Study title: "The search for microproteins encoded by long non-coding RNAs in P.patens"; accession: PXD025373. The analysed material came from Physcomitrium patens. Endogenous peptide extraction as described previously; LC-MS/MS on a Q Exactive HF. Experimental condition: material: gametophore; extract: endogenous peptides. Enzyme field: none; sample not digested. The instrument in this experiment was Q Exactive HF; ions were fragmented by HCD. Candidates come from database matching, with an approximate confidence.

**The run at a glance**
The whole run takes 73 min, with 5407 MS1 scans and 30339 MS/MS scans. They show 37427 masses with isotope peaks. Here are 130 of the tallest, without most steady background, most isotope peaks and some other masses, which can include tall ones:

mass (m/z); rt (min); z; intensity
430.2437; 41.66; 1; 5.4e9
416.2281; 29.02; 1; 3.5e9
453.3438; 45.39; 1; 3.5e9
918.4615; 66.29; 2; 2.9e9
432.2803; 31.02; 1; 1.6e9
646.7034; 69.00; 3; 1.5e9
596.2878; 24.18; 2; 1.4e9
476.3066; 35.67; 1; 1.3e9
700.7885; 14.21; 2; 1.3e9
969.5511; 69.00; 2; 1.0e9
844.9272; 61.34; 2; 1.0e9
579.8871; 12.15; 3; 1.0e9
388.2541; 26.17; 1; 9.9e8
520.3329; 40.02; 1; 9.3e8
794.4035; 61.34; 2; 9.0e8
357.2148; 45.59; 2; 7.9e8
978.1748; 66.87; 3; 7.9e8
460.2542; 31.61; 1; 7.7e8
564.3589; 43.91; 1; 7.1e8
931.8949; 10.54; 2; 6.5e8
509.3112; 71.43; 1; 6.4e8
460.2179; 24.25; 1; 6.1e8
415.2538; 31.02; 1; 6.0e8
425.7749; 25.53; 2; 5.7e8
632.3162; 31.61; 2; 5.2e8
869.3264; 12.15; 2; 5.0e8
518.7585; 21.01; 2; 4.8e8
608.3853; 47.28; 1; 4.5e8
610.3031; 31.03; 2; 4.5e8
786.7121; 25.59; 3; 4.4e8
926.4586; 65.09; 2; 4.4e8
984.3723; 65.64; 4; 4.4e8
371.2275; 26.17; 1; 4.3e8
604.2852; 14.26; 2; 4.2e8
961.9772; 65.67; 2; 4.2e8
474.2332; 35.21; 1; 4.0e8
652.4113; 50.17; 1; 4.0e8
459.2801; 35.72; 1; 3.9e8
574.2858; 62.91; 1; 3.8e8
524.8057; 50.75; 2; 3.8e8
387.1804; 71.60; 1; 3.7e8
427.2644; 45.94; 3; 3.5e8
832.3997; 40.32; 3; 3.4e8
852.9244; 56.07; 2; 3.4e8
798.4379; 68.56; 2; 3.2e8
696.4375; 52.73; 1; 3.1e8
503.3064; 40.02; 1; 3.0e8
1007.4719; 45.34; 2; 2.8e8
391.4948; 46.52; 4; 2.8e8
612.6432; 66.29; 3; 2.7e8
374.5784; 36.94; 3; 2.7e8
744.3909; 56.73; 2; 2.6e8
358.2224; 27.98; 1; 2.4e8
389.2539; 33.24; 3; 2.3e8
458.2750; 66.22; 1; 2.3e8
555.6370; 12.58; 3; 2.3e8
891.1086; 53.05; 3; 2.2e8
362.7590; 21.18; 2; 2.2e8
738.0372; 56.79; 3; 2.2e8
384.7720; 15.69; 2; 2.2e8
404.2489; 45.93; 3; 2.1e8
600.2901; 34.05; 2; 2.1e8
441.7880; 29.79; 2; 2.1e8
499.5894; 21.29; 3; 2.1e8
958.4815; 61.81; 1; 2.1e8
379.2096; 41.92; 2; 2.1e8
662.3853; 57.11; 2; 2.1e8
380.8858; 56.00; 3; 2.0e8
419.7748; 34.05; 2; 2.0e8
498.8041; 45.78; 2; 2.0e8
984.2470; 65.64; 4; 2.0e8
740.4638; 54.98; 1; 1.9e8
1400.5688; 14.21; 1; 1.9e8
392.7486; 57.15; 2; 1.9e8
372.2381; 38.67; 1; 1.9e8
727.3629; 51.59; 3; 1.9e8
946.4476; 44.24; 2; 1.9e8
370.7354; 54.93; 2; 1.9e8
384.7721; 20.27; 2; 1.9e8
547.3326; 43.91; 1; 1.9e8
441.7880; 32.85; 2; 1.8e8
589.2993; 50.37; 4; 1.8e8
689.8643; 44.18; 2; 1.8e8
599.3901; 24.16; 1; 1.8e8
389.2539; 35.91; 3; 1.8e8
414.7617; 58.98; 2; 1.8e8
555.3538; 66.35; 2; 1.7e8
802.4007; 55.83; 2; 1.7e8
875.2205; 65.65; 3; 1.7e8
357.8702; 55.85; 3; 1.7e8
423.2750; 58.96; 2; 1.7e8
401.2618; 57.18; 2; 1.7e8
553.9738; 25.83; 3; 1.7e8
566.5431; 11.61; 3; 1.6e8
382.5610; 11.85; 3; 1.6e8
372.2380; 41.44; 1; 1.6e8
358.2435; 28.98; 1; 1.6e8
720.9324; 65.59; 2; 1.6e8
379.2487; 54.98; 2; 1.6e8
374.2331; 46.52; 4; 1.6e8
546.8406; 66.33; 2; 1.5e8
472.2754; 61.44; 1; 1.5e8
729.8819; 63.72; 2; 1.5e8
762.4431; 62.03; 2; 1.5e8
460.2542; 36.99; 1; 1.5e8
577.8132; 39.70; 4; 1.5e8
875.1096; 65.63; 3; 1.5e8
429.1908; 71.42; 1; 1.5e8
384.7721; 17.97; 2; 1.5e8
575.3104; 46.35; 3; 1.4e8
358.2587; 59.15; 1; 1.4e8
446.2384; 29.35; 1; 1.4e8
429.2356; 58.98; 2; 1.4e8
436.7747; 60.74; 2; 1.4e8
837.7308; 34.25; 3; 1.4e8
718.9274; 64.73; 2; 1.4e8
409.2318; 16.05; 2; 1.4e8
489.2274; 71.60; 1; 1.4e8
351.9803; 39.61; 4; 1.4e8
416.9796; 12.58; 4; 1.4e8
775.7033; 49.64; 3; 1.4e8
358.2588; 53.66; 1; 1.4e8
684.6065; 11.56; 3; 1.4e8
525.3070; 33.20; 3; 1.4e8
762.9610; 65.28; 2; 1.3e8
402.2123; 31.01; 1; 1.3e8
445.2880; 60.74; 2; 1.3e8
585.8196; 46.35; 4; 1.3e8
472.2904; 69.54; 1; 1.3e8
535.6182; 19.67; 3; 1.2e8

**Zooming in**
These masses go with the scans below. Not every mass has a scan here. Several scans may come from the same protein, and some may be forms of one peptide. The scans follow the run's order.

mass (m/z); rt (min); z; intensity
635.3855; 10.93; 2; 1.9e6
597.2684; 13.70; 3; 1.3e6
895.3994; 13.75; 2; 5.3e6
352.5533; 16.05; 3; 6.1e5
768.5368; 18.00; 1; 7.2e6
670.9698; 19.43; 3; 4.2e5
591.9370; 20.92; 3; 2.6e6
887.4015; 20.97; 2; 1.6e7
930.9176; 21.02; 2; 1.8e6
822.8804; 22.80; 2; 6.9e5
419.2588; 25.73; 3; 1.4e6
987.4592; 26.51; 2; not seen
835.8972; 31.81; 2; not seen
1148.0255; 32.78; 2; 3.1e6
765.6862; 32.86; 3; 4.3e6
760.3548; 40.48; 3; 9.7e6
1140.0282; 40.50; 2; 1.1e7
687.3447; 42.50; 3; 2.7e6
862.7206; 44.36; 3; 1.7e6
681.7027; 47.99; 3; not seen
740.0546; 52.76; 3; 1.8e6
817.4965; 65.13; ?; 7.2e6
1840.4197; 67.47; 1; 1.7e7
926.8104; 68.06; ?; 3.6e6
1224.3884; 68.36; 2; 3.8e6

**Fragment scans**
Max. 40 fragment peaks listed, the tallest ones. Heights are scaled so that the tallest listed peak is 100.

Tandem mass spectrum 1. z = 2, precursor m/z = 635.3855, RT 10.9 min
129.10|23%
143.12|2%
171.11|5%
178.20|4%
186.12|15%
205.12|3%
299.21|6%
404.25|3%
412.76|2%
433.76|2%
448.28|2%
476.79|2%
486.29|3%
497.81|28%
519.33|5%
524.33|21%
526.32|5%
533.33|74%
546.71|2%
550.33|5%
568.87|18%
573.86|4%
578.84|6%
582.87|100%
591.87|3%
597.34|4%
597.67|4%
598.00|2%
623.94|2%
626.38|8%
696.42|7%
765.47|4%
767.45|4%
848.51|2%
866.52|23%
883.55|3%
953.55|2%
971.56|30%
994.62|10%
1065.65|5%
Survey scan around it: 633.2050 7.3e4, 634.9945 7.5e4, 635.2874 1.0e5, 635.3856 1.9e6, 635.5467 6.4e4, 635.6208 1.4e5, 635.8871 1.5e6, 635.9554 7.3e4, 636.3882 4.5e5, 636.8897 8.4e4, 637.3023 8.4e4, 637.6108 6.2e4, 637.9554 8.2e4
Best candidate: IGKPARAATKAVS [confident]
Source protein: Carbonic anhydrase (LOC112286940, A0A7I4BP56)
Fragment annotation:
143.12 → a2
171.11 → b2
186.12 → internal-GK
205.12 → y2
299.21 → b3
404.25 → y4
433.76 → b9(2+)
486.29 → y10(2+)
497.81 → b10(2+)
524.33 → b11-H2O(2+)
533.33 → b11(2+)
550.33 → y11(2+)
573.86 → b12-H2O(2+)
578.84 → y12(2+)
582.87 → b12(2+)
626.38 → p-H2O(2+)
765.47 → b8
848.51 → b9-H2O
866.52 → b9
953.55 → y10-H2O
971.56 → y10
994.62 → b10
1065.65 → b11

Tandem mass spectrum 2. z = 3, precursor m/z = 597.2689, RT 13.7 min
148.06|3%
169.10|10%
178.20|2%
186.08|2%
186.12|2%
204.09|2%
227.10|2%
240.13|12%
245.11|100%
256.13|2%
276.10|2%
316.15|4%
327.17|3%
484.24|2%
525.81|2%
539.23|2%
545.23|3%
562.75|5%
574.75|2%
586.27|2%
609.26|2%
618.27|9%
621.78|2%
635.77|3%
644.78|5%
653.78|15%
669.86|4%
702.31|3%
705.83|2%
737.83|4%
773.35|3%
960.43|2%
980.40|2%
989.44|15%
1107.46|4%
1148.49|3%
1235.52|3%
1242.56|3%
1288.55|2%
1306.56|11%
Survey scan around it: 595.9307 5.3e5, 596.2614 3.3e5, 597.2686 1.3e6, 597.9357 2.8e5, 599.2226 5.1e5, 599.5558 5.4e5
Best candidate: TGPASKDDSTM(+15.99)QAPAAPE [confident]
Source protein: TPX2 C-terminal domain-containing protein (LOC112275491, A0A2K1IIJ8)
Fragment annotation:
148.06 → y1
169.10 → internal-PA
227.10 → y2-H2O
240.13 → internal-APA
245.11 → y2
256.13 → b3
276.10 → internal-M(+15.99)Q
316.15 → y3
327.17 → b4
484.24 → y5
545.23 → b11-H2O(2+)
609.26 → b12-H2O(2+)
618.27 → b12(2+)
644.78 → b13-H2O(2+)
653.78 → b13(2+)
702.31 → b14(2+)
737.83 → b15(2+)
773.35 → b16(2+)
960.43 → b10
1107.46 → b11
1235.52 → b12
1242.56 → b13-CH4SO
1288.55 → b13-H2O
1306.56 → b13

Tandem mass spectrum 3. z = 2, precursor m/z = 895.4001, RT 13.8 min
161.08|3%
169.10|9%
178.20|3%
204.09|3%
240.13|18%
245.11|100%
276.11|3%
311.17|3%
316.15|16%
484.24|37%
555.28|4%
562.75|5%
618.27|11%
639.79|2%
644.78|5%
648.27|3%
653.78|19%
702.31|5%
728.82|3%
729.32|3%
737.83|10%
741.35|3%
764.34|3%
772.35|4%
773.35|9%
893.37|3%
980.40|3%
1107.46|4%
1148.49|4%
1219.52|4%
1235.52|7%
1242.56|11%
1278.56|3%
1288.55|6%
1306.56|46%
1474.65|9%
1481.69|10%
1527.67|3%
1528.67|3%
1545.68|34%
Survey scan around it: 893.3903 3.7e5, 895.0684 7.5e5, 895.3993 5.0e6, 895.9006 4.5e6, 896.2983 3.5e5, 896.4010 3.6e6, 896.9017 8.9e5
Same neutral mass as scan 2, at another charge and at about the same time. Shared peaks include that scan's b13, b13(2+), b14(2+), b15(2+), b16(2+), y2, y3 and y5.
Best candidate: TGPASKDDSTM(+15.99)QAPAAPE [probable]
Source protein: TPX2 C-terminal domain-containing protein (LOC112275491, A0A2K1IIJ8)
Fragment annotation:
169.10 → internal-PA
240.13 → internal-APA
245.11 → y2
311.17 → internal-APAA
316.15 → y3
484.24 → y5
555.28 → y6
618.27 → b12(2+)
644.78 → b13-H2O(2+)
653.78 → b13(2+)
702.31 → b14(2+)
728.82 → b15-H2O(2+)
729.32 → b15-NH3(2+)
737.83 → b15(2+)
764.34 → b16-H2O(2+)
772.35 → b8
773.35 → b16(2+)
1107.46 → b11
1235.52 → b12
1242.56 → b13-CH4SO
1278.56 → a13
1288.55 → b13-H2O
1306.56 → b13
1474.65 → b15
1481.69 → b16-CH4SO
1527.67 → b16-H2O
1528.67 → b16-NH3
1545.68 → b16

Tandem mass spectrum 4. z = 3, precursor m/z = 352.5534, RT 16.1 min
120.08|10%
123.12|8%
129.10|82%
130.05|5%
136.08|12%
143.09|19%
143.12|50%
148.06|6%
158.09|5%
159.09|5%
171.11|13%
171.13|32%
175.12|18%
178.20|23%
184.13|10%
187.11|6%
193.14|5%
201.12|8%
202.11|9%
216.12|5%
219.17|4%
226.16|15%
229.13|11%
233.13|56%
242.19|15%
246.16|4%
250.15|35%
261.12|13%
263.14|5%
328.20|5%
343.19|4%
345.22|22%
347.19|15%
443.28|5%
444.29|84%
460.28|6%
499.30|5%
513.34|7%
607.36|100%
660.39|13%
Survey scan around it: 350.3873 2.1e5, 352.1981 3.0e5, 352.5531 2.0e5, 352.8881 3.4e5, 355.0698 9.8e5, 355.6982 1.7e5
Best candidate: AVPKTVIKAE [probable]
Source protein: NAD-dependent epimerase/dehydratase domain-containing protein (LOC112287615, A0A2K1JYE5)
Fragment annotation:
130.05 → y1-H2O
143.12 → a2
148.06 → y1
171.11 → b2
250.15 → b3-H2O
347.19 → y3
443.28 → y8(2+)
460.28 → y4
660.39 → y6

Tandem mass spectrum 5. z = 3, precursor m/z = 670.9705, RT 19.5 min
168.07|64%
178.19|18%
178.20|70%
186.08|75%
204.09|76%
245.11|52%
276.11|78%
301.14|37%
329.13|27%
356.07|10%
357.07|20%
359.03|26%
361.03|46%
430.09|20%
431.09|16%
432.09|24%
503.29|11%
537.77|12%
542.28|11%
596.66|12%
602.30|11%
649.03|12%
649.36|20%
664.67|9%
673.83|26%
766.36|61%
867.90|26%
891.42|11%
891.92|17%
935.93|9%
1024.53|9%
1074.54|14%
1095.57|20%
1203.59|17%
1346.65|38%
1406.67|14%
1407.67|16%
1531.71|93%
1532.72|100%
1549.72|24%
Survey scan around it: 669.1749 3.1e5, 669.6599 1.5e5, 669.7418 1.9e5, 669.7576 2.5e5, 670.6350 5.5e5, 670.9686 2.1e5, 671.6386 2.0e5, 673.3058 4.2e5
Best candidate: no reliable match

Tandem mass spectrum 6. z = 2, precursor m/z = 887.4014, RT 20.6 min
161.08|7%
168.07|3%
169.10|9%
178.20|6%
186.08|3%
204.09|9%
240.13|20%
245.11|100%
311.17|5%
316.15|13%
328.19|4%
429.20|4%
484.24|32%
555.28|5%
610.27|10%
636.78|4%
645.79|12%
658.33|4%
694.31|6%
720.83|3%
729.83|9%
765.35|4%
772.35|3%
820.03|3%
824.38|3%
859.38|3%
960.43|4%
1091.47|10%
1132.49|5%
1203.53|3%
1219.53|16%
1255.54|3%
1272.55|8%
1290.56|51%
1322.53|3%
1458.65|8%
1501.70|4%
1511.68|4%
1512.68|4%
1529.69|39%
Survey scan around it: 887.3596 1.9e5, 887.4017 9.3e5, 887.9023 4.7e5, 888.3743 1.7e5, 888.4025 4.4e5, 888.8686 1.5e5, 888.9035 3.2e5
Compared with scan 2, this peptide measures about 16.00 Da lighter. The peaks in common include that scan's b10, y2, y3 and y5. Moved by the same mass, divided by the ion's charge: that scan's b11 to 1091.47, b12 to 1219.53, b12(2+) to 610.27, b13 to 1290.56, b13(2+) to 645.79.
Best candidate: TGPASKDDSTMQAPAAPE [confident]
Source protein: TPX2 C-terminal domain-containing protein (LOC112275491, A0A2K1IIJ8)
Fragment annotation:
169.10 → internal-PA
240.13 → internal-APA
245.11 → y2
311.17 → internal-APAA
316.15 → y3
484.24 → y5
555.28 → y6
610.27 → b12(2+)
636.78 → b13-H2O(2+)
645.79 → b13(2+)
694.31 → b14(2+)
720.83 → b15-H2O(2+)
729.83 → b15(2+)
765.35 → b16(2+)
772.35 → b8
859.38 → b9
960.43 → b10
1091.47 → b11
1219.53 → b12
1272.55 → b13-H2O
1290.56 → b13
1458.65 → b15
1501.70 → a16
1511.68 → b16-H2O
1512.68 → b16-NH3
1529.69 → b16

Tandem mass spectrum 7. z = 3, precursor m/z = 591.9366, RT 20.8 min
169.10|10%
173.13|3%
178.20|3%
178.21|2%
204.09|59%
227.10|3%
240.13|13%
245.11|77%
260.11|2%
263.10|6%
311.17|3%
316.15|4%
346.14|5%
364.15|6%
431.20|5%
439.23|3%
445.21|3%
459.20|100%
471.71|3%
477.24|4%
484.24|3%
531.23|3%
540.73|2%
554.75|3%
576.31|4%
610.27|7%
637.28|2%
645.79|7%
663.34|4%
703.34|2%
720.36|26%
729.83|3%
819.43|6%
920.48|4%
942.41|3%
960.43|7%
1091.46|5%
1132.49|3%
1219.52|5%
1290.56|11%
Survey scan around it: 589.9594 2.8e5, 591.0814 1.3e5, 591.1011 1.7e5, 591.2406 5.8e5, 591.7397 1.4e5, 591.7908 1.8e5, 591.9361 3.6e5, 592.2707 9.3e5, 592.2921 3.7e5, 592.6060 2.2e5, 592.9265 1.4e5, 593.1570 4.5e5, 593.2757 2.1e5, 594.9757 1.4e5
Same neutral mass as scan 6, at another charge and at about the same time. Shared peaks include scan 6's b12, b12(2+), b13, b13(2+), b15(2+), y2, y3 and y5.
Best candidate: TGPASKDDSTMQAPAAPE [probable]
Source protein: TPX2 C-terminal domain-containing protein (LOC112275491, A0A2K1IIJ8)
Fragment annotation:
227.10 → y2-H2O
240.13 → internal-APA
245.11 → y2
311.17 → internal-APAA
316.15 → y3
471.71 → b10-H2O(2+)
484.24 → y5
610.27 → b12(2+)
645.79 → b13(2+)
729.83 → b15(2+)
942.41 → b10-H2O
960.43 → b10
1091.46 → b11
1219.52 → b12
1290.56 → b13

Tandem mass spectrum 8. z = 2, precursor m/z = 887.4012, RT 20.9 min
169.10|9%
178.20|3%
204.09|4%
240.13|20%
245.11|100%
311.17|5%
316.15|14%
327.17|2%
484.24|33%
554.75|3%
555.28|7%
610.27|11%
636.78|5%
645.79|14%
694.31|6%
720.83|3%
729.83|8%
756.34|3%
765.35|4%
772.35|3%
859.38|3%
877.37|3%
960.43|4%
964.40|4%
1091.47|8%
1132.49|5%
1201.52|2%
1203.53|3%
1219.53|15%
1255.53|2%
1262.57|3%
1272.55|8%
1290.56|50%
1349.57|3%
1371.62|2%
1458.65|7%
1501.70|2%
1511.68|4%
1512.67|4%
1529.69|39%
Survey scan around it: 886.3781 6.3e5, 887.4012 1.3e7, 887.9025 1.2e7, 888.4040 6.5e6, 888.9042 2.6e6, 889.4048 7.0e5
The same neutral mass as scan 7, in a different charge state and at about the same time. The peaks in common include that scan's b12, b12(2+), b13, b13(2+), b15(2+), y2, y3 and y5.
Best candidate: TGPASKDDSTMQAPAAPE [confident]
Source protein: TPX2 C-terminal domain-containing protein (LOC112275491, A0A2K1IIJ8)
Fragment annotation:
169.10 → internal-PA
240.13 → internal-APA
245.11 → y2
311.17 → internal-APAA
316.15 → y3
327.17 → b4
484.24 → y5
555.28 → y6
610.27 → b12(2+)
636.78 → b13-H2O(2+)
645.79 → b13(2+)
694.31 → b14(2+)
720.83 → b15-H2O(2+)
729.83 → b15(2+)
756.34 → b16-H2O(2+)
765.35 → b16(2+)
772.35 → b8
859.38 → b9
960.43 → b10
1091.47 → b11
1201.52 → b12-H2O
1219.53 → b12
1262.57 → a13
1272.55 → b13-H2O
1290.56 → b13
1458.65 → b15
1501.70 → a16
1511.68 → b16-H2O
1512.67 → b16-NH3
1529.69 → b16

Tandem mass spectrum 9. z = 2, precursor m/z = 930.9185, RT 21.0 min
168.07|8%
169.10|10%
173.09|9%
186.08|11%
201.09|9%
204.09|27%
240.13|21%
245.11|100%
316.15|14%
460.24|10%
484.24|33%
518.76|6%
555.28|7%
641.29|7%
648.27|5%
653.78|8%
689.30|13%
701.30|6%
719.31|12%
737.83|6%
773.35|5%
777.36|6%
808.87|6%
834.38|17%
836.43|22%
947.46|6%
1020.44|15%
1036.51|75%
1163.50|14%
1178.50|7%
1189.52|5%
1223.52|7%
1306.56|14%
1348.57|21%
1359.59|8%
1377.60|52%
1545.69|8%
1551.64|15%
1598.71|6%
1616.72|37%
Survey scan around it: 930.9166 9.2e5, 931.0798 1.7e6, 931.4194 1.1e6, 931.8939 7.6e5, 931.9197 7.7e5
Compared with scan 6, this peptide measures about 87.03 Da heavier. Recurring here: scan 6's y2, y3, y5 and y6. Moved by the same mass, divided by the ion's charge: that scan's b11 to 1178.50 (b12 here), b12 to 1306.56 (b13 here), b12(2+) to 653.78 (b13(2+) here), b13 to 1377.60 (b14 here), b13(2+) to 689.30 (b14(2+) here).
Best candidate: STGPASKDDSTMQAPAAPE [probable]
Source protein: TPX2 C-terminal domain-containing protein (LOC112275491, A0A2K1IIJ8)
Fragment annotation:
169.10 → internal-PA
240.13 → internal-APA
245.11 → y2
316.15 → y3
484.24 → y5
555.28 → y6
653.78 → b13(2+)
689.30 → b14(2+)
737.83 → b15(2+)
773.35 → b16(2+)
808.87 → b17(2+)
1178.50 → b12
1306.56 → b13
1359.59 → b14-H2O
1377.60 → b14
1545.69 → b16
1598.71 → b17-H2O
1616.72 → b17

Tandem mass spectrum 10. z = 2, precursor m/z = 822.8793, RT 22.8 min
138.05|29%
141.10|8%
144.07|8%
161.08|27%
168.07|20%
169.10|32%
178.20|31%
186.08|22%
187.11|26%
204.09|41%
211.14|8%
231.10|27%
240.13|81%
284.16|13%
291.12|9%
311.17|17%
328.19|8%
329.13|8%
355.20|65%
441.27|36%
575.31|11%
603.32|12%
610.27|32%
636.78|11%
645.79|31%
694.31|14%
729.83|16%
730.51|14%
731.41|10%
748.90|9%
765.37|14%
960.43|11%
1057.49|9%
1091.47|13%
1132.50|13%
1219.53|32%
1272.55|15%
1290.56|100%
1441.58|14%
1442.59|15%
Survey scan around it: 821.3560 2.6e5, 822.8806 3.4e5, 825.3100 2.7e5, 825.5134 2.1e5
Against scan 8, the neutral mass is about 129.04 Da lighter. The peaks in common include scan 8's b10, b11, b12, b12(2+), b13, b13(2+), b14(2+) and b15(2+). Shifted by that mass: that scan's y3 to 187.11 (y2 here), y5 to 355.20 (y4 here).
Best candidate: TGPASKDDSTMQAPAAP [probable]
Source protein: TPX2 C-terminal domain-containing protein (LOC112275491, A0A2K1IIJ8)
Fragment annotation:
169.10 → y2-H2O
187.11 → y2
240.13 → y3-H2O
311.17 → internal-APAA
355.20 → y4
610.27 → b12(2+)
636.78 → b13-H2O(2+)
645.79 → b13(2+)
694.31 → b14(2+)
729.83 → b15(2+)
960.43 → b10
1091.47 → b11
1219.53 → b12
1272.55 → b13-H2O
1290.56 → b13

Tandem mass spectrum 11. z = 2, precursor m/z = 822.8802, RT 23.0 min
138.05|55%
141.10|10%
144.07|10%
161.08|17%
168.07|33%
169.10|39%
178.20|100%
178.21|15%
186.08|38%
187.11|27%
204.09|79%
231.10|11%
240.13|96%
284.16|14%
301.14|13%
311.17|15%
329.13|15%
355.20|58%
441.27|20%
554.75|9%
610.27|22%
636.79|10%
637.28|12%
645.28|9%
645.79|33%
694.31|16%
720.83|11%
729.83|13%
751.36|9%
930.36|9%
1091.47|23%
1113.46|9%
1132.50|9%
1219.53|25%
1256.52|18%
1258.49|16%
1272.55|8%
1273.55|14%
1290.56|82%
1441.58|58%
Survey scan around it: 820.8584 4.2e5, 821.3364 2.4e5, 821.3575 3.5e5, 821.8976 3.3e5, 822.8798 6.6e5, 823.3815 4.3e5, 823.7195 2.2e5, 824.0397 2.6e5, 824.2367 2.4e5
The same precursor as scan 10 and at about the same time. Recurring here: scan 10's b12, b12(2+), b13, b13(2+), b14(2+), b15(2+), y2 and y4.
Best candidate: TGPASKDDSTMQAPAAP [probable]
Source protein: TPX2 C-terminal domain-containing protein (LOC112275491, A0A2K1IIJ8)
Fragment annotation:
169.10 → y2-H2O
187.11 → y2
240.13 → y3-H2O
311.17 → internal-APAA
355.20 → y4
610.27 → b12(2+)
636.79 → b13-H2O(2+)
637.28 → b13-NH3(2+)
645.79 → b13(2+)
694.31 → b14(2+)
720.83 → b15-H2O(2+)
729.83 → b15(2+)
1091.47 → b11
1219.53 → b12
1272.55 → b13-H2O
1290.56 → b13

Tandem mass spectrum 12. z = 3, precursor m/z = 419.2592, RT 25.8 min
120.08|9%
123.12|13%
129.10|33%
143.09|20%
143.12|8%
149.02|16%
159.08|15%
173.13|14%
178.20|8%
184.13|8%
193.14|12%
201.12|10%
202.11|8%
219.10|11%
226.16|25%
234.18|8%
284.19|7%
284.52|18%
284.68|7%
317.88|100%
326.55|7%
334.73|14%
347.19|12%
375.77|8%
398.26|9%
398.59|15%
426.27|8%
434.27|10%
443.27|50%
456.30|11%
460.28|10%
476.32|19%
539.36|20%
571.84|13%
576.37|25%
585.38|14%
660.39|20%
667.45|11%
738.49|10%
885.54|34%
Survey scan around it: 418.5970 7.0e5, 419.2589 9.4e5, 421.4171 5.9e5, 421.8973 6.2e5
Against scan 4, the neutral mass is about 200.12 Da heavier. The peaks in common include scan 4's y3, y4, y6 and y8(2+).
Best candidate: ISAVPKTVIKAE [confident]
Source protein: NAD-dependent epimerase/dehydratase domain-containing protein (LOC112287615, A0A2K1JYE5)
Fragment annotation:
173.13 → a2
201.12 → b2
219.10 → y2
347.19 → y3
426.27 → internal-VPKT
434.27 → y8-H2O(2+)
443.27 → y8(2+)
460.28 → y4
539.36 → internal-PKTVI
571.84 → y11(2+)
660.39 → y6
667.45 → internal-PKTVIK
885.54 → y8

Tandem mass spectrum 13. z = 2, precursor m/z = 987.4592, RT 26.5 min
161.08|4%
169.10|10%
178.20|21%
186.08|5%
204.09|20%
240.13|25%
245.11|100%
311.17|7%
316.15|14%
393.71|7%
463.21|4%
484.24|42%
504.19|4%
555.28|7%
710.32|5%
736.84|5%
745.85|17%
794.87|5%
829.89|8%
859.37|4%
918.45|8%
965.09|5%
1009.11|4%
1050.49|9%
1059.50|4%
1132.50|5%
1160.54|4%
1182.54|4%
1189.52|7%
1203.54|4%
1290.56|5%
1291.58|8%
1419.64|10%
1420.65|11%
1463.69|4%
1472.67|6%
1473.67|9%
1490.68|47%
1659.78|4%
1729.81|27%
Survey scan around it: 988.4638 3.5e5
Against scan 9, the neutral mass is about 113.08 Da heavier. Recurring here: scan 9's y2, y3, y5 and y6. Moved by the same mass, divided by the ion's charge: scan 9's b12 to 1291.58 (b13 here), b13 to 1419.64 (b14 here), b13(2+) to 710.32 (b14(2+) here), b14 to 1490.68 (b15 here), b14(2+) to 745.85 (b15(2+) here).
Best candidate: LSTGPASKDDSTMQAPAAPE [probable]
Source protein: TPX2 C-terminal domain-containing protein (LOC112275491, A0A2K1IIJ8)
Fragment annotation:
169.10 → internal-PA
240.13 → internal-APA
245.11 → y2
311.17 → internal-APAA
316.15 → y3
484.24 → y5
555.28 → y6
710.32 → b14(2+)
736.84 → b15-H2O(2+)
745.85 → b15(2+)
829.89 → b17(2+)
1059.50 → b11
1160.54 → b12
1291.58 → b13
1419.64 → b14
1420.65 → b14 M+1
1472.67 → b15-H2O
1473.67 → b15-NH3
1490.68 → b15
1729.81 → b18

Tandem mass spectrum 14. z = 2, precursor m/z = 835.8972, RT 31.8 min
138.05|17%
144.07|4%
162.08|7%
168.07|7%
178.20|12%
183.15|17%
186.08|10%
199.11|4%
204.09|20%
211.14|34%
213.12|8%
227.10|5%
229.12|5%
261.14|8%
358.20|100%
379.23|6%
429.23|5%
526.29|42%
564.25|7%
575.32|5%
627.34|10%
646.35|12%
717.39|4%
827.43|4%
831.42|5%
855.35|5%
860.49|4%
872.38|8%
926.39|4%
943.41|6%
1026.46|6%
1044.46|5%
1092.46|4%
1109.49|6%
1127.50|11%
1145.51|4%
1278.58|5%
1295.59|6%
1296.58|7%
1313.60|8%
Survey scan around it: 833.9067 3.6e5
Best candidate: LDQNSEGQATTPAPLE [confident]
Source protein: 4-(cytidine 5'-diphospho)-2-C-methyl-D-erythritol kinase (LOC112277927, A9T147)
Fragment annotation:
183.15 → internal-PL-CO
199.11 → internal-TP
211.14 → internal-PL
229.12 → b2
261.14 → y2
358.20 → y3
379.23 → internal-PAPL
429.23 → y4
526.29 → y5
627.34 → y6
855.35 → b8-NH3
872.38 → b8
926.39 → b9-NH3
943.41 → b9
1044.46 → b10
1127.50 → b11-H2O
1145.51 → b11
1295.59 → b13-H2O
1313.60 → b13

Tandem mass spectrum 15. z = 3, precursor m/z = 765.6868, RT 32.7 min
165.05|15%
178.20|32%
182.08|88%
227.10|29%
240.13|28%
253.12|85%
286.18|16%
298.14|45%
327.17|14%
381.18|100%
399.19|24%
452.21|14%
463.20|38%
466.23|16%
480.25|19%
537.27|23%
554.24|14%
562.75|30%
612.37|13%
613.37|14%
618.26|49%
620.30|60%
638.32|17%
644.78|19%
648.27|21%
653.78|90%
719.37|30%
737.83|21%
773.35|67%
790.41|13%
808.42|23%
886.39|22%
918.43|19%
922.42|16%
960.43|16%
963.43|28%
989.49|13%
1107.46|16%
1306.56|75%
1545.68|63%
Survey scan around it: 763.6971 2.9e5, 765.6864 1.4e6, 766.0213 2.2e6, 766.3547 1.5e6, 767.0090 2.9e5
Against scan 3, the neutral mass is about 505.25 Da heavier. The peaks in common include scan 3's b11, b12(2+), b13, b13(2+), b15(2+), b16 and b16(2+). Shifted by that mass: that scan's y5 to 989.49 (y10 here).
Best candidate: TGPASKDDSTM(+15.99)QAPAAPEATVAY [probable]
Source protein: TPX2 C-terminal domain-containing protein (LOC112275491, A0A2K1IIJ8)
Fragment annotation:
182.08 → y1
227.10 → internal-PE
240.13 → internal-APA
253.12 → y2
298.14 → internal-APE
327.17 → b4
399.19 → internal-PEAT
466.23 → internal-PAAPE
537.27 → internal-PAAPEA
554.24 → b11(2+)
618.26 → b12(2+)
644.78 → b13-H2O(2+)
653.78 → b13(2+)
737.83 → b15(2+)
773.35 → b16(2+)
886.39 → b18(2+)
960.43 → b10
963.43 → b20-H2O(2+)
989.49 → y10
1107.46 → b11
1306.56 → b13
1545.68 → b16

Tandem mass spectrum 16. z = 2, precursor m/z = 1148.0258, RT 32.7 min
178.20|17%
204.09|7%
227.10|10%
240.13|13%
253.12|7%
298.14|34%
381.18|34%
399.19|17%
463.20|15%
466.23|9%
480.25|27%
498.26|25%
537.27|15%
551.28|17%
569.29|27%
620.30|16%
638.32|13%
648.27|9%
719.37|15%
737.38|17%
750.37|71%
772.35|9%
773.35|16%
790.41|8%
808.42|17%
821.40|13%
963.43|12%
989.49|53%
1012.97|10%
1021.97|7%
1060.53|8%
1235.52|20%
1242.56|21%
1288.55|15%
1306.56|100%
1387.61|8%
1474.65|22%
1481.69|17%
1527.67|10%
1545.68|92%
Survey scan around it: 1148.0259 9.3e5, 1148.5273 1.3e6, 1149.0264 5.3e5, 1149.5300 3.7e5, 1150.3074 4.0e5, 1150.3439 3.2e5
Same neutral mass as scan 15, at another charge and at about the same time. Shared peaks include scan 15's b13, b16, b16(2+), y2 and y10.
Best candidate: TGPASKDDSTM(+15.99)QAPAAPEATVAY [probable]
Source protein: TPX2 C-terminal domain-containing protein (LOC112275491, A0A2K1IIJ8)
Fragment annotation:
227.10 → internal-PE
240.13 → internal-APA
253.12 → y2
298.14 → internal-APE
399.19 → internal-PEAT
466.23 → internal-PAAPE
498.26 → internal-PEATV
537.27 → internal-PAAPEA
569.29 → internal-PEATVA
750.37 → y7
772.35 → b8
773.35 → b16(2+)
821.40 → y8
963.43 → b20-H2O(2+)
989.49 → y10
1012.97 → b21-H2O(2+)
1021.97 → b21(2+)
1060.53 → y11
1235.52 → b12
1242.56 → b13-CH4SO
1288.55 → b13-H2O
1306.56 → b13
1474.65 → b15
1481.69 → b16-CH4SO
1527.67 → b16-H2O
1545.68 → b16

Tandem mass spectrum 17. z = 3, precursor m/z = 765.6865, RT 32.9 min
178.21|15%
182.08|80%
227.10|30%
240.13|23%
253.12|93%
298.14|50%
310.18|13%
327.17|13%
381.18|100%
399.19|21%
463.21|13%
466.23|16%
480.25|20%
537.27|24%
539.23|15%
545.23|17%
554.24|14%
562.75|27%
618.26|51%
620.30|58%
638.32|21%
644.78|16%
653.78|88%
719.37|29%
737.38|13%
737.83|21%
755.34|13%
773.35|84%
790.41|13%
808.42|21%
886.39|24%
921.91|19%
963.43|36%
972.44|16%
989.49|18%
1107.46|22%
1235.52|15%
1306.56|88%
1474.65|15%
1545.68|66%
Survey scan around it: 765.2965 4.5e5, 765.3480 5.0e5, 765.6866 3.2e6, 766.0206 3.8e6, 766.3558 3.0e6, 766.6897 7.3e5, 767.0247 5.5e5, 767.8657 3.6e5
Same neutral mass as scan 16, at another charge and at about the same time. The peaks in common include scan 16's b12, b13, b15, b16, b16(2+), y2 and y10.
Best candidate: TGPASKDDSTM(+15.99)QAPAAPEATVAY [confident]
Source protein: TPX2 C-terminal domain-containing protein (LOC112275491, A0A2K1IIJ8)
Fragment annotation:
182.08 → y1
227.10 → internal-PE
240.13 → internal-APA
253.12 → y2
298.14 → internal-APE
327.17 → b4
399.19 → internal-PEAT
466.23 → internal-PAAPE
537.27 → internal-PAAPEA
545.23 → b11-H2O(2+)
554.24 → b11(2+)
618.26 → b12(2+)
644.78 → b13-H2O(2+)
653.78 → b13(2+)
737.83 → b15(2+)
773.35 → b16(2+)
886.39 → b18(2+)
921.91 → b19(2+)
963.43 → b20-H2O(2+)
972.44 → b20(2+)
989.49 → y10
1107.46 → b11
1235.52 → b12
1306.56 → b13
1474.65 → b15
1545.68 → b16

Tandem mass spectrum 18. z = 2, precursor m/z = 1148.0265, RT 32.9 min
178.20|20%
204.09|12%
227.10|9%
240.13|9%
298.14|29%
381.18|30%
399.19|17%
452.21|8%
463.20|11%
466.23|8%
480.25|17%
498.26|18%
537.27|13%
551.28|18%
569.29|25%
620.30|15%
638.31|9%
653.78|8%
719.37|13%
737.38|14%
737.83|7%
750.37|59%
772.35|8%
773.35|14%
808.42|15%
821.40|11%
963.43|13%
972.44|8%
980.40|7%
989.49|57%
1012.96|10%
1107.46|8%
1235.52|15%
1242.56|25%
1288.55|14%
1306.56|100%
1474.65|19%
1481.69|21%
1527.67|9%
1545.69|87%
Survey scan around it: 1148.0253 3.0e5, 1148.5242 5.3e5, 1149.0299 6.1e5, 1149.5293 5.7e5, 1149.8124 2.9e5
The same neutral mass as scan 15, at another charge and at about the same time. Shared peaks include scan 15's b11, b13, b13(2+), b15(2+), b16, b16(2+) and y10.
Best candidate: TGPASKDDSTM(+15.99)QAPAAPEATVAY [probable]
Source protein: TPX2 C-terminal domain-containing protein (LOC112275491, A0A2K1IIJ8)
Fragment annotation:
227.10 → internal-PE
240.13 → internal-APA
298.14 → internal-APE
399.19 → internal-PEAT
466.23 → internal-PAAPE
498.26 → internal-PEATV
537.27 → internal-PAAPEA
569.29 → internal-PEATVA
653.78 → b13(2+)
737.83 → b15(2+)
750.37 → y7
772.35 → b8
773.35 → b16(2+)
821.40 → y8
963.43 → b20-H2O(2+)
972.44 → b20(2+)
989.49 → y10
1012.96 → b21-H2O(2+)
1107.46 → b11
1235.52 → b12
1242.56 → b13-CH4SO
1288.55 → b13-H2O
1306.56 → b13
1474.65 → b15
1481.69 → b16-CH4SO
1527.67 → b16-H2O
1545.69 → b16

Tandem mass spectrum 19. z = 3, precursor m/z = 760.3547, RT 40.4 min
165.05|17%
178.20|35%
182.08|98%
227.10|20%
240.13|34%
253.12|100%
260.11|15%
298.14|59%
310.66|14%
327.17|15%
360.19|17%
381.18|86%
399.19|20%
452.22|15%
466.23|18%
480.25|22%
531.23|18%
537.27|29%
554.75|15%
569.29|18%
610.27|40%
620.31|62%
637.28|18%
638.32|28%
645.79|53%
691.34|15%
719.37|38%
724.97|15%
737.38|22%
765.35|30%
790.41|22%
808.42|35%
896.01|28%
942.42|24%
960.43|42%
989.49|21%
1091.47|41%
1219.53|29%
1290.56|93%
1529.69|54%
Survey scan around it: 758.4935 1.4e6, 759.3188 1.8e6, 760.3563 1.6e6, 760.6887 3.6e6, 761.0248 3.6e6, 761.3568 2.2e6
Against scan 16, the neutral mass is about 15.99 Da lighter. The peaks in common include that scan's y2 and y10. Moved by the same mass, divided by the ion's charge: scan 16's b12 to 1219.53, b13 to 1290.56, b16 to 1529.69, b16(2+) to 765.35.
Best candidate: TGPASKDDSTMQAPAAPEATVAY [probable]
Source protein: TPX2 C-terminal domain-containing protein (LOC112275491, A0A2K1IIJ8)
Fragment annotation:
182.08 → y1
227.10 → internal-PE
240.13 → internal-APA
253.12 → y2
260.11 → internal-MQ
298.14 → internal-APE
327.17 → b4
399.19 → internal-PEAT
466.23 → internal-PAAPE
537.27 → internal-PAAPEA
569.29 → internal-PEATVA
610.27 → b12(2+)
645.79 → b13(2+)
765.35 → b16(2+)
942.42 → b10-H2O
960.43 → b10
989.49 → y10
1091.47 → b11
1219.53 → b12
1290.56 → b13
1529.69 → b16

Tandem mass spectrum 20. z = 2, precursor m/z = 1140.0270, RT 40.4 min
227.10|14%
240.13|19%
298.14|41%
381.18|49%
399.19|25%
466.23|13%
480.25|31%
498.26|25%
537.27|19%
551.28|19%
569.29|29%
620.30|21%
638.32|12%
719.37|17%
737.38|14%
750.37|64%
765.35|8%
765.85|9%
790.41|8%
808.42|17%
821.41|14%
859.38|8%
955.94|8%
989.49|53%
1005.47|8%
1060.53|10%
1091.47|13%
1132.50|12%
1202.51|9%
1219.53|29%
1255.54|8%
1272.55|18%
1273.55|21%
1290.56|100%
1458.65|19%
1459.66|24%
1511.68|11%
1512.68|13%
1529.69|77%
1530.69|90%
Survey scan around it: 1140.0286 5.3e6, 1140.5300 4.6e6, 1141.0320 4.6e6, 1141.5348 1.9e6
The same neutral mass as scan 19, in a different charge state and at about the same time. The peaks in common include that scan's b11, b12, b13, b16, b16(2+) and y10.
Best candidate: TGPASKDDSTMQAPAAPEATVAY [probable]
Source protein: TPX2 C-terminal domain-containing protein (LOC112275491, A0A2K1IIJ8)
Fragment annotation:
227.10 → internal-PE
240.13 → internal-APA
298.14 → internal-APE
399.19 → internal-PEAT
466.23 → internal-PAAPE
498.26 → internal-PEATV
537.27 → internal-PAAPEA
569.29 → internal-PEATVA
750.37 → y7
765.35 → b16(2+)
765.85 → b16(2+) M+1
821.41 → y8
859.38 → b9
989.49 → y10
1005.47 → b21-NH3(2+)
1060.53 → y11
1091.47 → b11
1219.53 → b12
1272.55 → b13-H2O
1273.55 → b13-H2O M+1
1290.56 → b13
1458.65 → b15
1459.66 → b15 M+1
1511.68 → b16-H2O
1512.68 → b16-H2O M+1
1529.69 → b16
1530.69 → b16 M+1

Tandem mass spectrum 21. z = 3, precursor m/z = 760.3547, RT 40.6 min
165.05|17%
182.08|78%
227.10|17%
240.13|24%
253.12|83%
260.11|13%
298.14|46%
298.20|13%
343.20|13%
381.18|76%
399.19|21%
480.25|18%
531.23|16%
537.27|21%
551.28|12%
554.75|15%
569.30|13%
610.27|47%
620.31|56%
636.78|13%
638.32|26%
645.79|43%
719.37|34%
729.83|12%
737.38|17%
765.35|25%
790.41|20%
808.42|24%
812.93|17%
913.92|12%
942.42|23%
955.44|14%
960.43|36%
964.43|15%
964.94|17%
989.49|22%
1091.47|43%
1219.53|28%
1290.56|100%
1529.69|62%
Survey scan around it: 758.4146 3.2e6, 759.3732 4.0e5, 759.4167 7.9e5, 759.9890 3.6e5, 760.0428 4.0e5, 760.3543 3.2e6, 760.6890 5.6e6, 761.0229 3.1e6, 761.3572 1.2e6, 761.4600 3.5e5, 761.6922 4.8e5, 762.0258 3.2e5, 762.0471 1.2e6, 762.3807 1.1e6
Same precursor as scan 19 and at about the same time. Recurring here: that scan's b12(2+), b13, b13(2+), b16, b16(2+), y1, y2 and y10.
Best candidate: TGPASKDDSTMQAPAAPEATVAY [probable]
Source protein: TPX2 C-terminal domain-containing protein (LOC112275491, A0A2K1IIJ8)
Fragment annotation:
182.08 → y1
227.10 → internal-PE
240.13 → internal-APA
253.12 → y2
260.11 → internal-MQ
298.14 → internal-APE
343.20 → internal-ATVA
399.19 → internal-PEAT
537.27 → internal-PAAPEA
569.30 → internal-PEATVA
610.27 → b12(2+)
636.78 → b13-H2O(2+)
645.79 → b13(2+)
729.83 → b15(2+)
765.35 → b16(2+)
913.92 → b19(2+)
942.42 → b10-H2O
955.44 → b20-H2O(2+)
960.43 → b10
989.49 → y10
1091.47 → b11
1219.53 → b12
1290.56 → b13
1529.69 → b16

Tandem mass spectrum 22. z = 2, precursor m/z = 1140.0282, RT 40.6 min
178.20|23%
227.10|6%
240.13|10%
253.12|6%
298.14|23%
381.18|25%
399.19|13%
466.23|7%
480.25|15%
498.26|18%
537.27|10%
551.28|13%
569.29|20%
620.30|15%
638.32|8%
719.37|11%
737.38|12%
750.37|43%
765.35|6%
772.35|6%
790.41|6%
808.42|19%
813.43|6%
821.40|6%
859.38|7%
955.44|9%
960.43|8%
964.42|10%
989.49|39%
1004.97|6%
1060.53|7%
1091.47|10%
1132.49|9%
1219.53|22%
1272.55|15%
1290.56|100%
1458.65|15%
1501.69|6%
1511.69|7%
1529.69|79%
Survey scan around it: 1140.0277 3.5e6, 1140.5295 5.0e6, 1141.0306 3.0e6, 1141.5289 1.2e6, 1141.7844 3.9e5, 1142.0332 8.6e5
The same neutral mass as scan 19, at another charge and at about the same time. Shared peaks include that scan's b10, b11, b12, b13, b16, b16(2+), y2 and y10.
Best candidate: TGPASKDDSTMQAPAAPEATVAY [probable]
Source protein: TPX2 C-terminal domain-containing protein (LOC112275491, A0A2K1IIJ8)
Fragment annotation:
227.10 → internal-PE
240.13 → internal-APA
253.12 → y2
298.14 → internal-APE
399.19 → internal-PEAT
466.23 → internal-PAAPE
498.26 → internal-PEATV
537.27 → internal-PAAPEA
569.29 → internal-PEATVA
750.37 → y7
765.35 → b16(2+)
772.35 → b8
821.40 → y8
859.38 → b9
955.44 → b20-H2O(2+)
960.43 → b10
989.49 → y10
1004.97 → b21-H2O(2+)
1060.53 → y11
1091.47 → b11
1219.53 → b12
1272.55 → b13-H2O
1290.56 → b13
1458.65 → b15
1501.69 → a16
1511.69 → b16-H2O
1529.69 → b16

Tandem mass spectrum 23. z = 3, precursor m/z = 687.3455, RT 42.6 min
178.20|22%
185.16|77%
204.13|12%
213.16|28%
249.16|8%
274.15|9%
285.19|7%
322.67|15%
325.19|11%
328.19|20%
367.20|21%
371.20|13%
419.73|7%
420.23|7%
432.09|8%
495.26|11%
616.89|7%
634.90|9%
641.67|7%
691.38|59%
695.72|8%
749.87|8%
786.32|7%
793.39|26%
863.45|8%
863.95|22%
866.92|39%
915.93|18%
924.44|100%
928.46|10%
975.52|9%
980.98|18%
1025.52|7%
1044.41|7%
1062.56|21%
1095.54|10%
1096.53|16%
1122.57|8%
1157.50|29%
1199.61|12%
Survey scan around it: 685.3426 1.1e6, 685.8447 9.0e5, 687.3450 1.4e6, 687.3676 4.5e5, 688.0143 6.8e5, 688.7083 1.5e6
Best candidate: VLDFSNNAHSGNIPVQYGK [confident]
Source protein: Leucine-rich repeat-containing N-terminal plant-type domain-containing protein (LOC112273894, A0A7I4CB87)
Fragment annotation:
185.16 → a2
204.13 → y2
213.16 → b2
325.19 → internal-NIP
328.19 → b3
367.20 → y3
495.26 → y4
691.38 → y6
749.87 → y14(2+)
793.39 → y15(2+)
866.92 → y16(2+)
915.93 → y17-NH3(2+)
924.44 → y17(2+)
975.52 → y9
980.98 → y18(2+)
1062.56 → y10
1199.61 → y11

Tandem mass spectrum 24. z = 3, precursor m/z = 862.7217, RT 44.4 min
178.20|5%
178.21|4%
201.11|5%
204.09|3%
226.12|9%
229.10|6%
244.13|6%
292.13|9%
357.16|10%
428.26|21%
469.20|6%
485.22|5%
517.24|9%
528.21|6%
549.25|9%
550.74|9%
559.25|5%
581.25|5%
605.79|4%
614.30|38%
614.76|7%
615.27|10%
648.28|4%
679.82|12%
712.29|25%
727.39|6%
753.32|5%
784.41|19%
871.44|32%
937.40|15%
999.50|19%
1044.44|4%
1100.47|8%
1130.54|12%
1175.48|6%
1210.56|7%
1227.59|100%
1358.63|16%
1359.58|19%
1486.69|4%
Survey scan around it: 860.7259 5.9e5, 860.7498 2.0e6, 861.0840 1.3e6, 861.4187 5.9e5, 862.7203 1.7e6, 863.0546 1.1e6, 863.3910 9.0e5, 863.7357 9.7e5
Best candidate: SPHQMMPQYQMPMQSGGNQPRGV [confident]
Source protein: CCAAT-box binding factor HAP3-like protein (HAP3A, A0A0I9RJ58)
Fragment annotation:
201.11 → internal-MP-CO
226.12 → internal-PQ
229.10 → internal-MP
292.13 → internal-QY
357.16 → internal-MPQ
428.26 → y4
469.20 → b8(2+)
517.24 → internal-PQYQ
528.21 → internal-HQMM
550.74 → b9(2+)
581.25 → b5
605.79 → y12-NH3(2+)
614.30 → y12(2+)
648.28 → internal-PQYQM
679.82 → y13(2+)
712.29 → b6
727.39 → y7
784.41 → y8
871.44 → y9
937.40 → b8
999.50 → y10
1100.47 → b9
1130.54 → y11
1210.56 → y12-NH3
1227.59 → y12
1358.63 → y13
1486.69 → y14

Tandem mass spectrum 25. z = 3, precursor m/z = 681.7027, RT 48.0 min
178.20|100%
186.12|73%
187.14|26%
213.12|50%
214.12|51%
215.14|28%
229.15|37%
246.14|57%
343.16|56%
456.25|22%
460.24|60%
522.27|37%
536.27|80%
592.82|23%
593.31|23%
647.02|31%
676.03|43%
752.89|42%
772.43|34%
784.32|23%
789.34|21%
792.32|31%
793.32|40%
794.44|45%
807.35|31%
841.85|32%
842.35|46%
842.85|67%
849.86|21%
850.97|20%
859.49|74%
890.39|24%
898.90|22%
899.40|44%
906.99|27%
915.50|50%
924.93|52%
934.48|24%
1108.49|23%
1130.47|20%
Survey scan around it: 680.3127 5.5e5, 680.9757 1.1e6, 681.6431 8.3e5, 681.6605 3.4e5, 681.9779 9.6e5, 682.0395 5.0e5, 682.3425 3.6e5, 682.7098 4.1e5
Best candidate: NVELHLGGNHLTGKLPSGLS [probable]
Source protein: Leucine-rich repeat-containing N-terminal plant-type domain-containing protein (LOC112273894, A0A7I4CB87)
Fragment annotation:
186.12 → a2
187.14 → internal-LT-CO
214.12 → b2
215.14 → internal-LT
343.16 → b3
456.25 → b4
460.24 → y5
536.27 → b10(2+)
592.82 → b11(2+)
593.31 → b5
676.03 → p-NH3(3+)
794.44 → y16(2+)
850.97 → y17(2+)
859.49 → y9
906.99 → y18-NH3(2+)
915.50 → y18(2+)
934.48 → b9

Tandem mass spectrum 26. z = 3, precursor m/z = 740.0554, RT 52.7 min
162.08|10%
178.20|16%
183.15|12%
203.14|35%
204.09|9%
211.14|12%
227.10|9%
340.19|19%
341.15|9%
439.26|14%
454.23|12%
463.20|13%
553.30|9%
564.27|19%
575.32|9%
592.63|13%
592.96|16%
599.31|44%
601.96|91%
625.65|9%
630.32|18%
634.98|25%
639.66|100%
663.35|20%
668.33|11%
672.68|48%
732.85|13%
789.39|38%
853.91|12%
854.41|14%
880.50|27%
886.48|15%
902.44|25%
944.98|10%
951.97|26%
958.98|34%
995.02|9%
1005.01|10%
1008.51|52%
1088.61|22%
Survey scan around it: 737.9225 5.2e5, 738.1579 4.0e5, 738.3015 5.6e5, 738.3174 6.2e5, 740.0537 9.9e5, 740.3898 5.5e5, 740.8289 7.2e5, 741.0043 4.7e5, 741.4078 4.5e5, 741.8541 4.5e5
Best candidate: LPNEVDGNYKPNVHPELVLA [confident]
Source protein: Thiamine thiazole synthase 3, chloroplastic (THI1-3, A9RHW6)
Fragment annotation:
183.15 → a2
203.14 → y2
211.14 → b2
340.19 → internal-PEL
341.15 → internal-PNE
439.26 → internal-PELV
454.23 → b4
553.30 → b5
668.33 → b6
789.39 → b14(2+)
902.44 → b16(2+)
958.98 → b17(2+)
1008.51 → b18(2+)
1088.61 → y10

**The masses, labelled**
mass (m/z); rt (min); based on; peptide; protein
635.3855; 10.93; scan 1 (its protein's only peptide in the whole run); IGKPARAATKAVS; Carbonic anhydrase (A0A7I4BP56) (rests on one peptide)
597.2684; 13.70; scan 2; TGPASKDDSTM(+15.99)QAPAAPE; TPX2 C-terminal domain-containing protein (A0A2K1IIJ8)
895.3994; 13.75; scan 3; TGPASKDDSTM(+15.99)QAPAAPE; TPX2 C-terminal domain-containing protein (A0A2K1IIJ8)
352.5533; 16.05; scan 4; AVPKTVIKAE; NAD-dependent epimerase/dehydratase domain-containing protein (A0A2K1JYE5)
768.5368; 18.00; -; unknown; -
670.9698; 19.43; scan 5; unknown; -
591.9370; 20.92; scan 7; TGPASKDDSTMQAPAAPE; TPX2 C-terminal domain-containing protein (A0A2K1IIJ8)
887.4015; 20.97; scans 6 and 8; TGPASKDDSTMQAPAAPE; TPX2 C-terminal domain-containing protein (A0A2K1IIJ8)
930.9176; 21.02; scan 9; STGPASKDDSTMQAPAAPE; TPX2 C-terminal domain-containing protein (A0A2K1IIJ8)
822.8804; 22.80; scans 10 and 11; TGPASKDDSTMQAPAAP; TPX2 C-terminal domain-containing protein (A0A2K1IIJ8)
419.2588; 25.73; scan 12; ISAVPKTVIKAE; NAD-dependent epimerase/dehydratase domain-containing protein (A0A2K1JYE5)
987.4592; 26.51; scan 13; LSTGPASKDDSTMQAPAAPE; TPX2 C-terminal domain-containing protein (A0A2K1IIJ8)
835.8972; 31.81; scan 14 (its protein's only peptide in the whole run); LDQNSEGQATTPAPLE; 4-(cytidine 5'-diphospho)-2-C-methyl-D-erythritol kinase (A9T147) (rests on one peptide)
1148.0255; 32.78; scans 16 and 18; TGPASKDDSTM(+15.99)QAPAAPEATVAY; TPX2 C-terminal domain-containing protein (A0A2K1IIJ8)
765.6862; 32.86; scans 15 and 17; TGPASKDDSTM(+15.99)QAPAAPEATVAY; TPX2 C-terminal domain-containing protein (A0A2K1IIJ8)
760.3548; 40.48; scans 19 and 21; TGPASKDDSTMQAPAAPEATVAY; TPX2 C-terminal domain-containing protein (A0A2K1IIJ8)
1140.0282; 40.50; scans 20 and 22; TGPASKDDSTMQAPAAPEATVAY; TPX2 C-terminal domain-containing protein (A0A2K1IIJ8)
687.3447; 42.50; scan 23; VLDFSNNAHSGNIPVQYGK; Leucine-rich repeat-containing N-terminal plant-type domain-containing protein (A0A7I4CB87)
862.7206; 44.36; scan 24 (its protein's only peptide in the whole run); SPHQMMPQYQMPMQSGGNQPRGV; HAP3A (rests on one peptide)
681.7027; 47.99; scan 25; NVELHLGGNHLTGKLPSGLS; Leucine-rich repeat-containing N-terminal plant-type domain-containing protein (A0A7I4CB87)
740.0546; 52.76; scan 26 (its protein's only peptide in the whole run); LPNEVDGNYKPNVHPELVLA; THI1-3 (rests on one peptide)
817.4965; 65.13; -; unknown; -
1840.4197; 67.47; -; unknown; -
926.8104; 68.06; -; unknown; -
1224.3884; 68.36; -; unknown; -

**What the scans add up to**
- Scans 2, 3, 6, 7, 8, 9, 10, 11, 13, 15, 16, 17, 18, 19, 20, 21 and 22: 5 peptides of TPX2 C-terminal domain-containing protein (LOC112275491, A0A2K1IIJ8). These scans cover residues 321-345 of its 345 residues.
- Scans 4 and 12: 2 peptides of NAD-dependent epimerase/dehydratase domain-containing protein (LOC112287615, A0A2K1JYE5). These scans cover residues 481-492 of its 492 residues.
- Scans 23 and 25: 2 peptides of Leucine-rich repeat-containing N-terminal plant-type domain-containing protein (LOC112273894, A0A7I4CB87). These scans cover residues 276-294 and 297-316 of its 340 residues.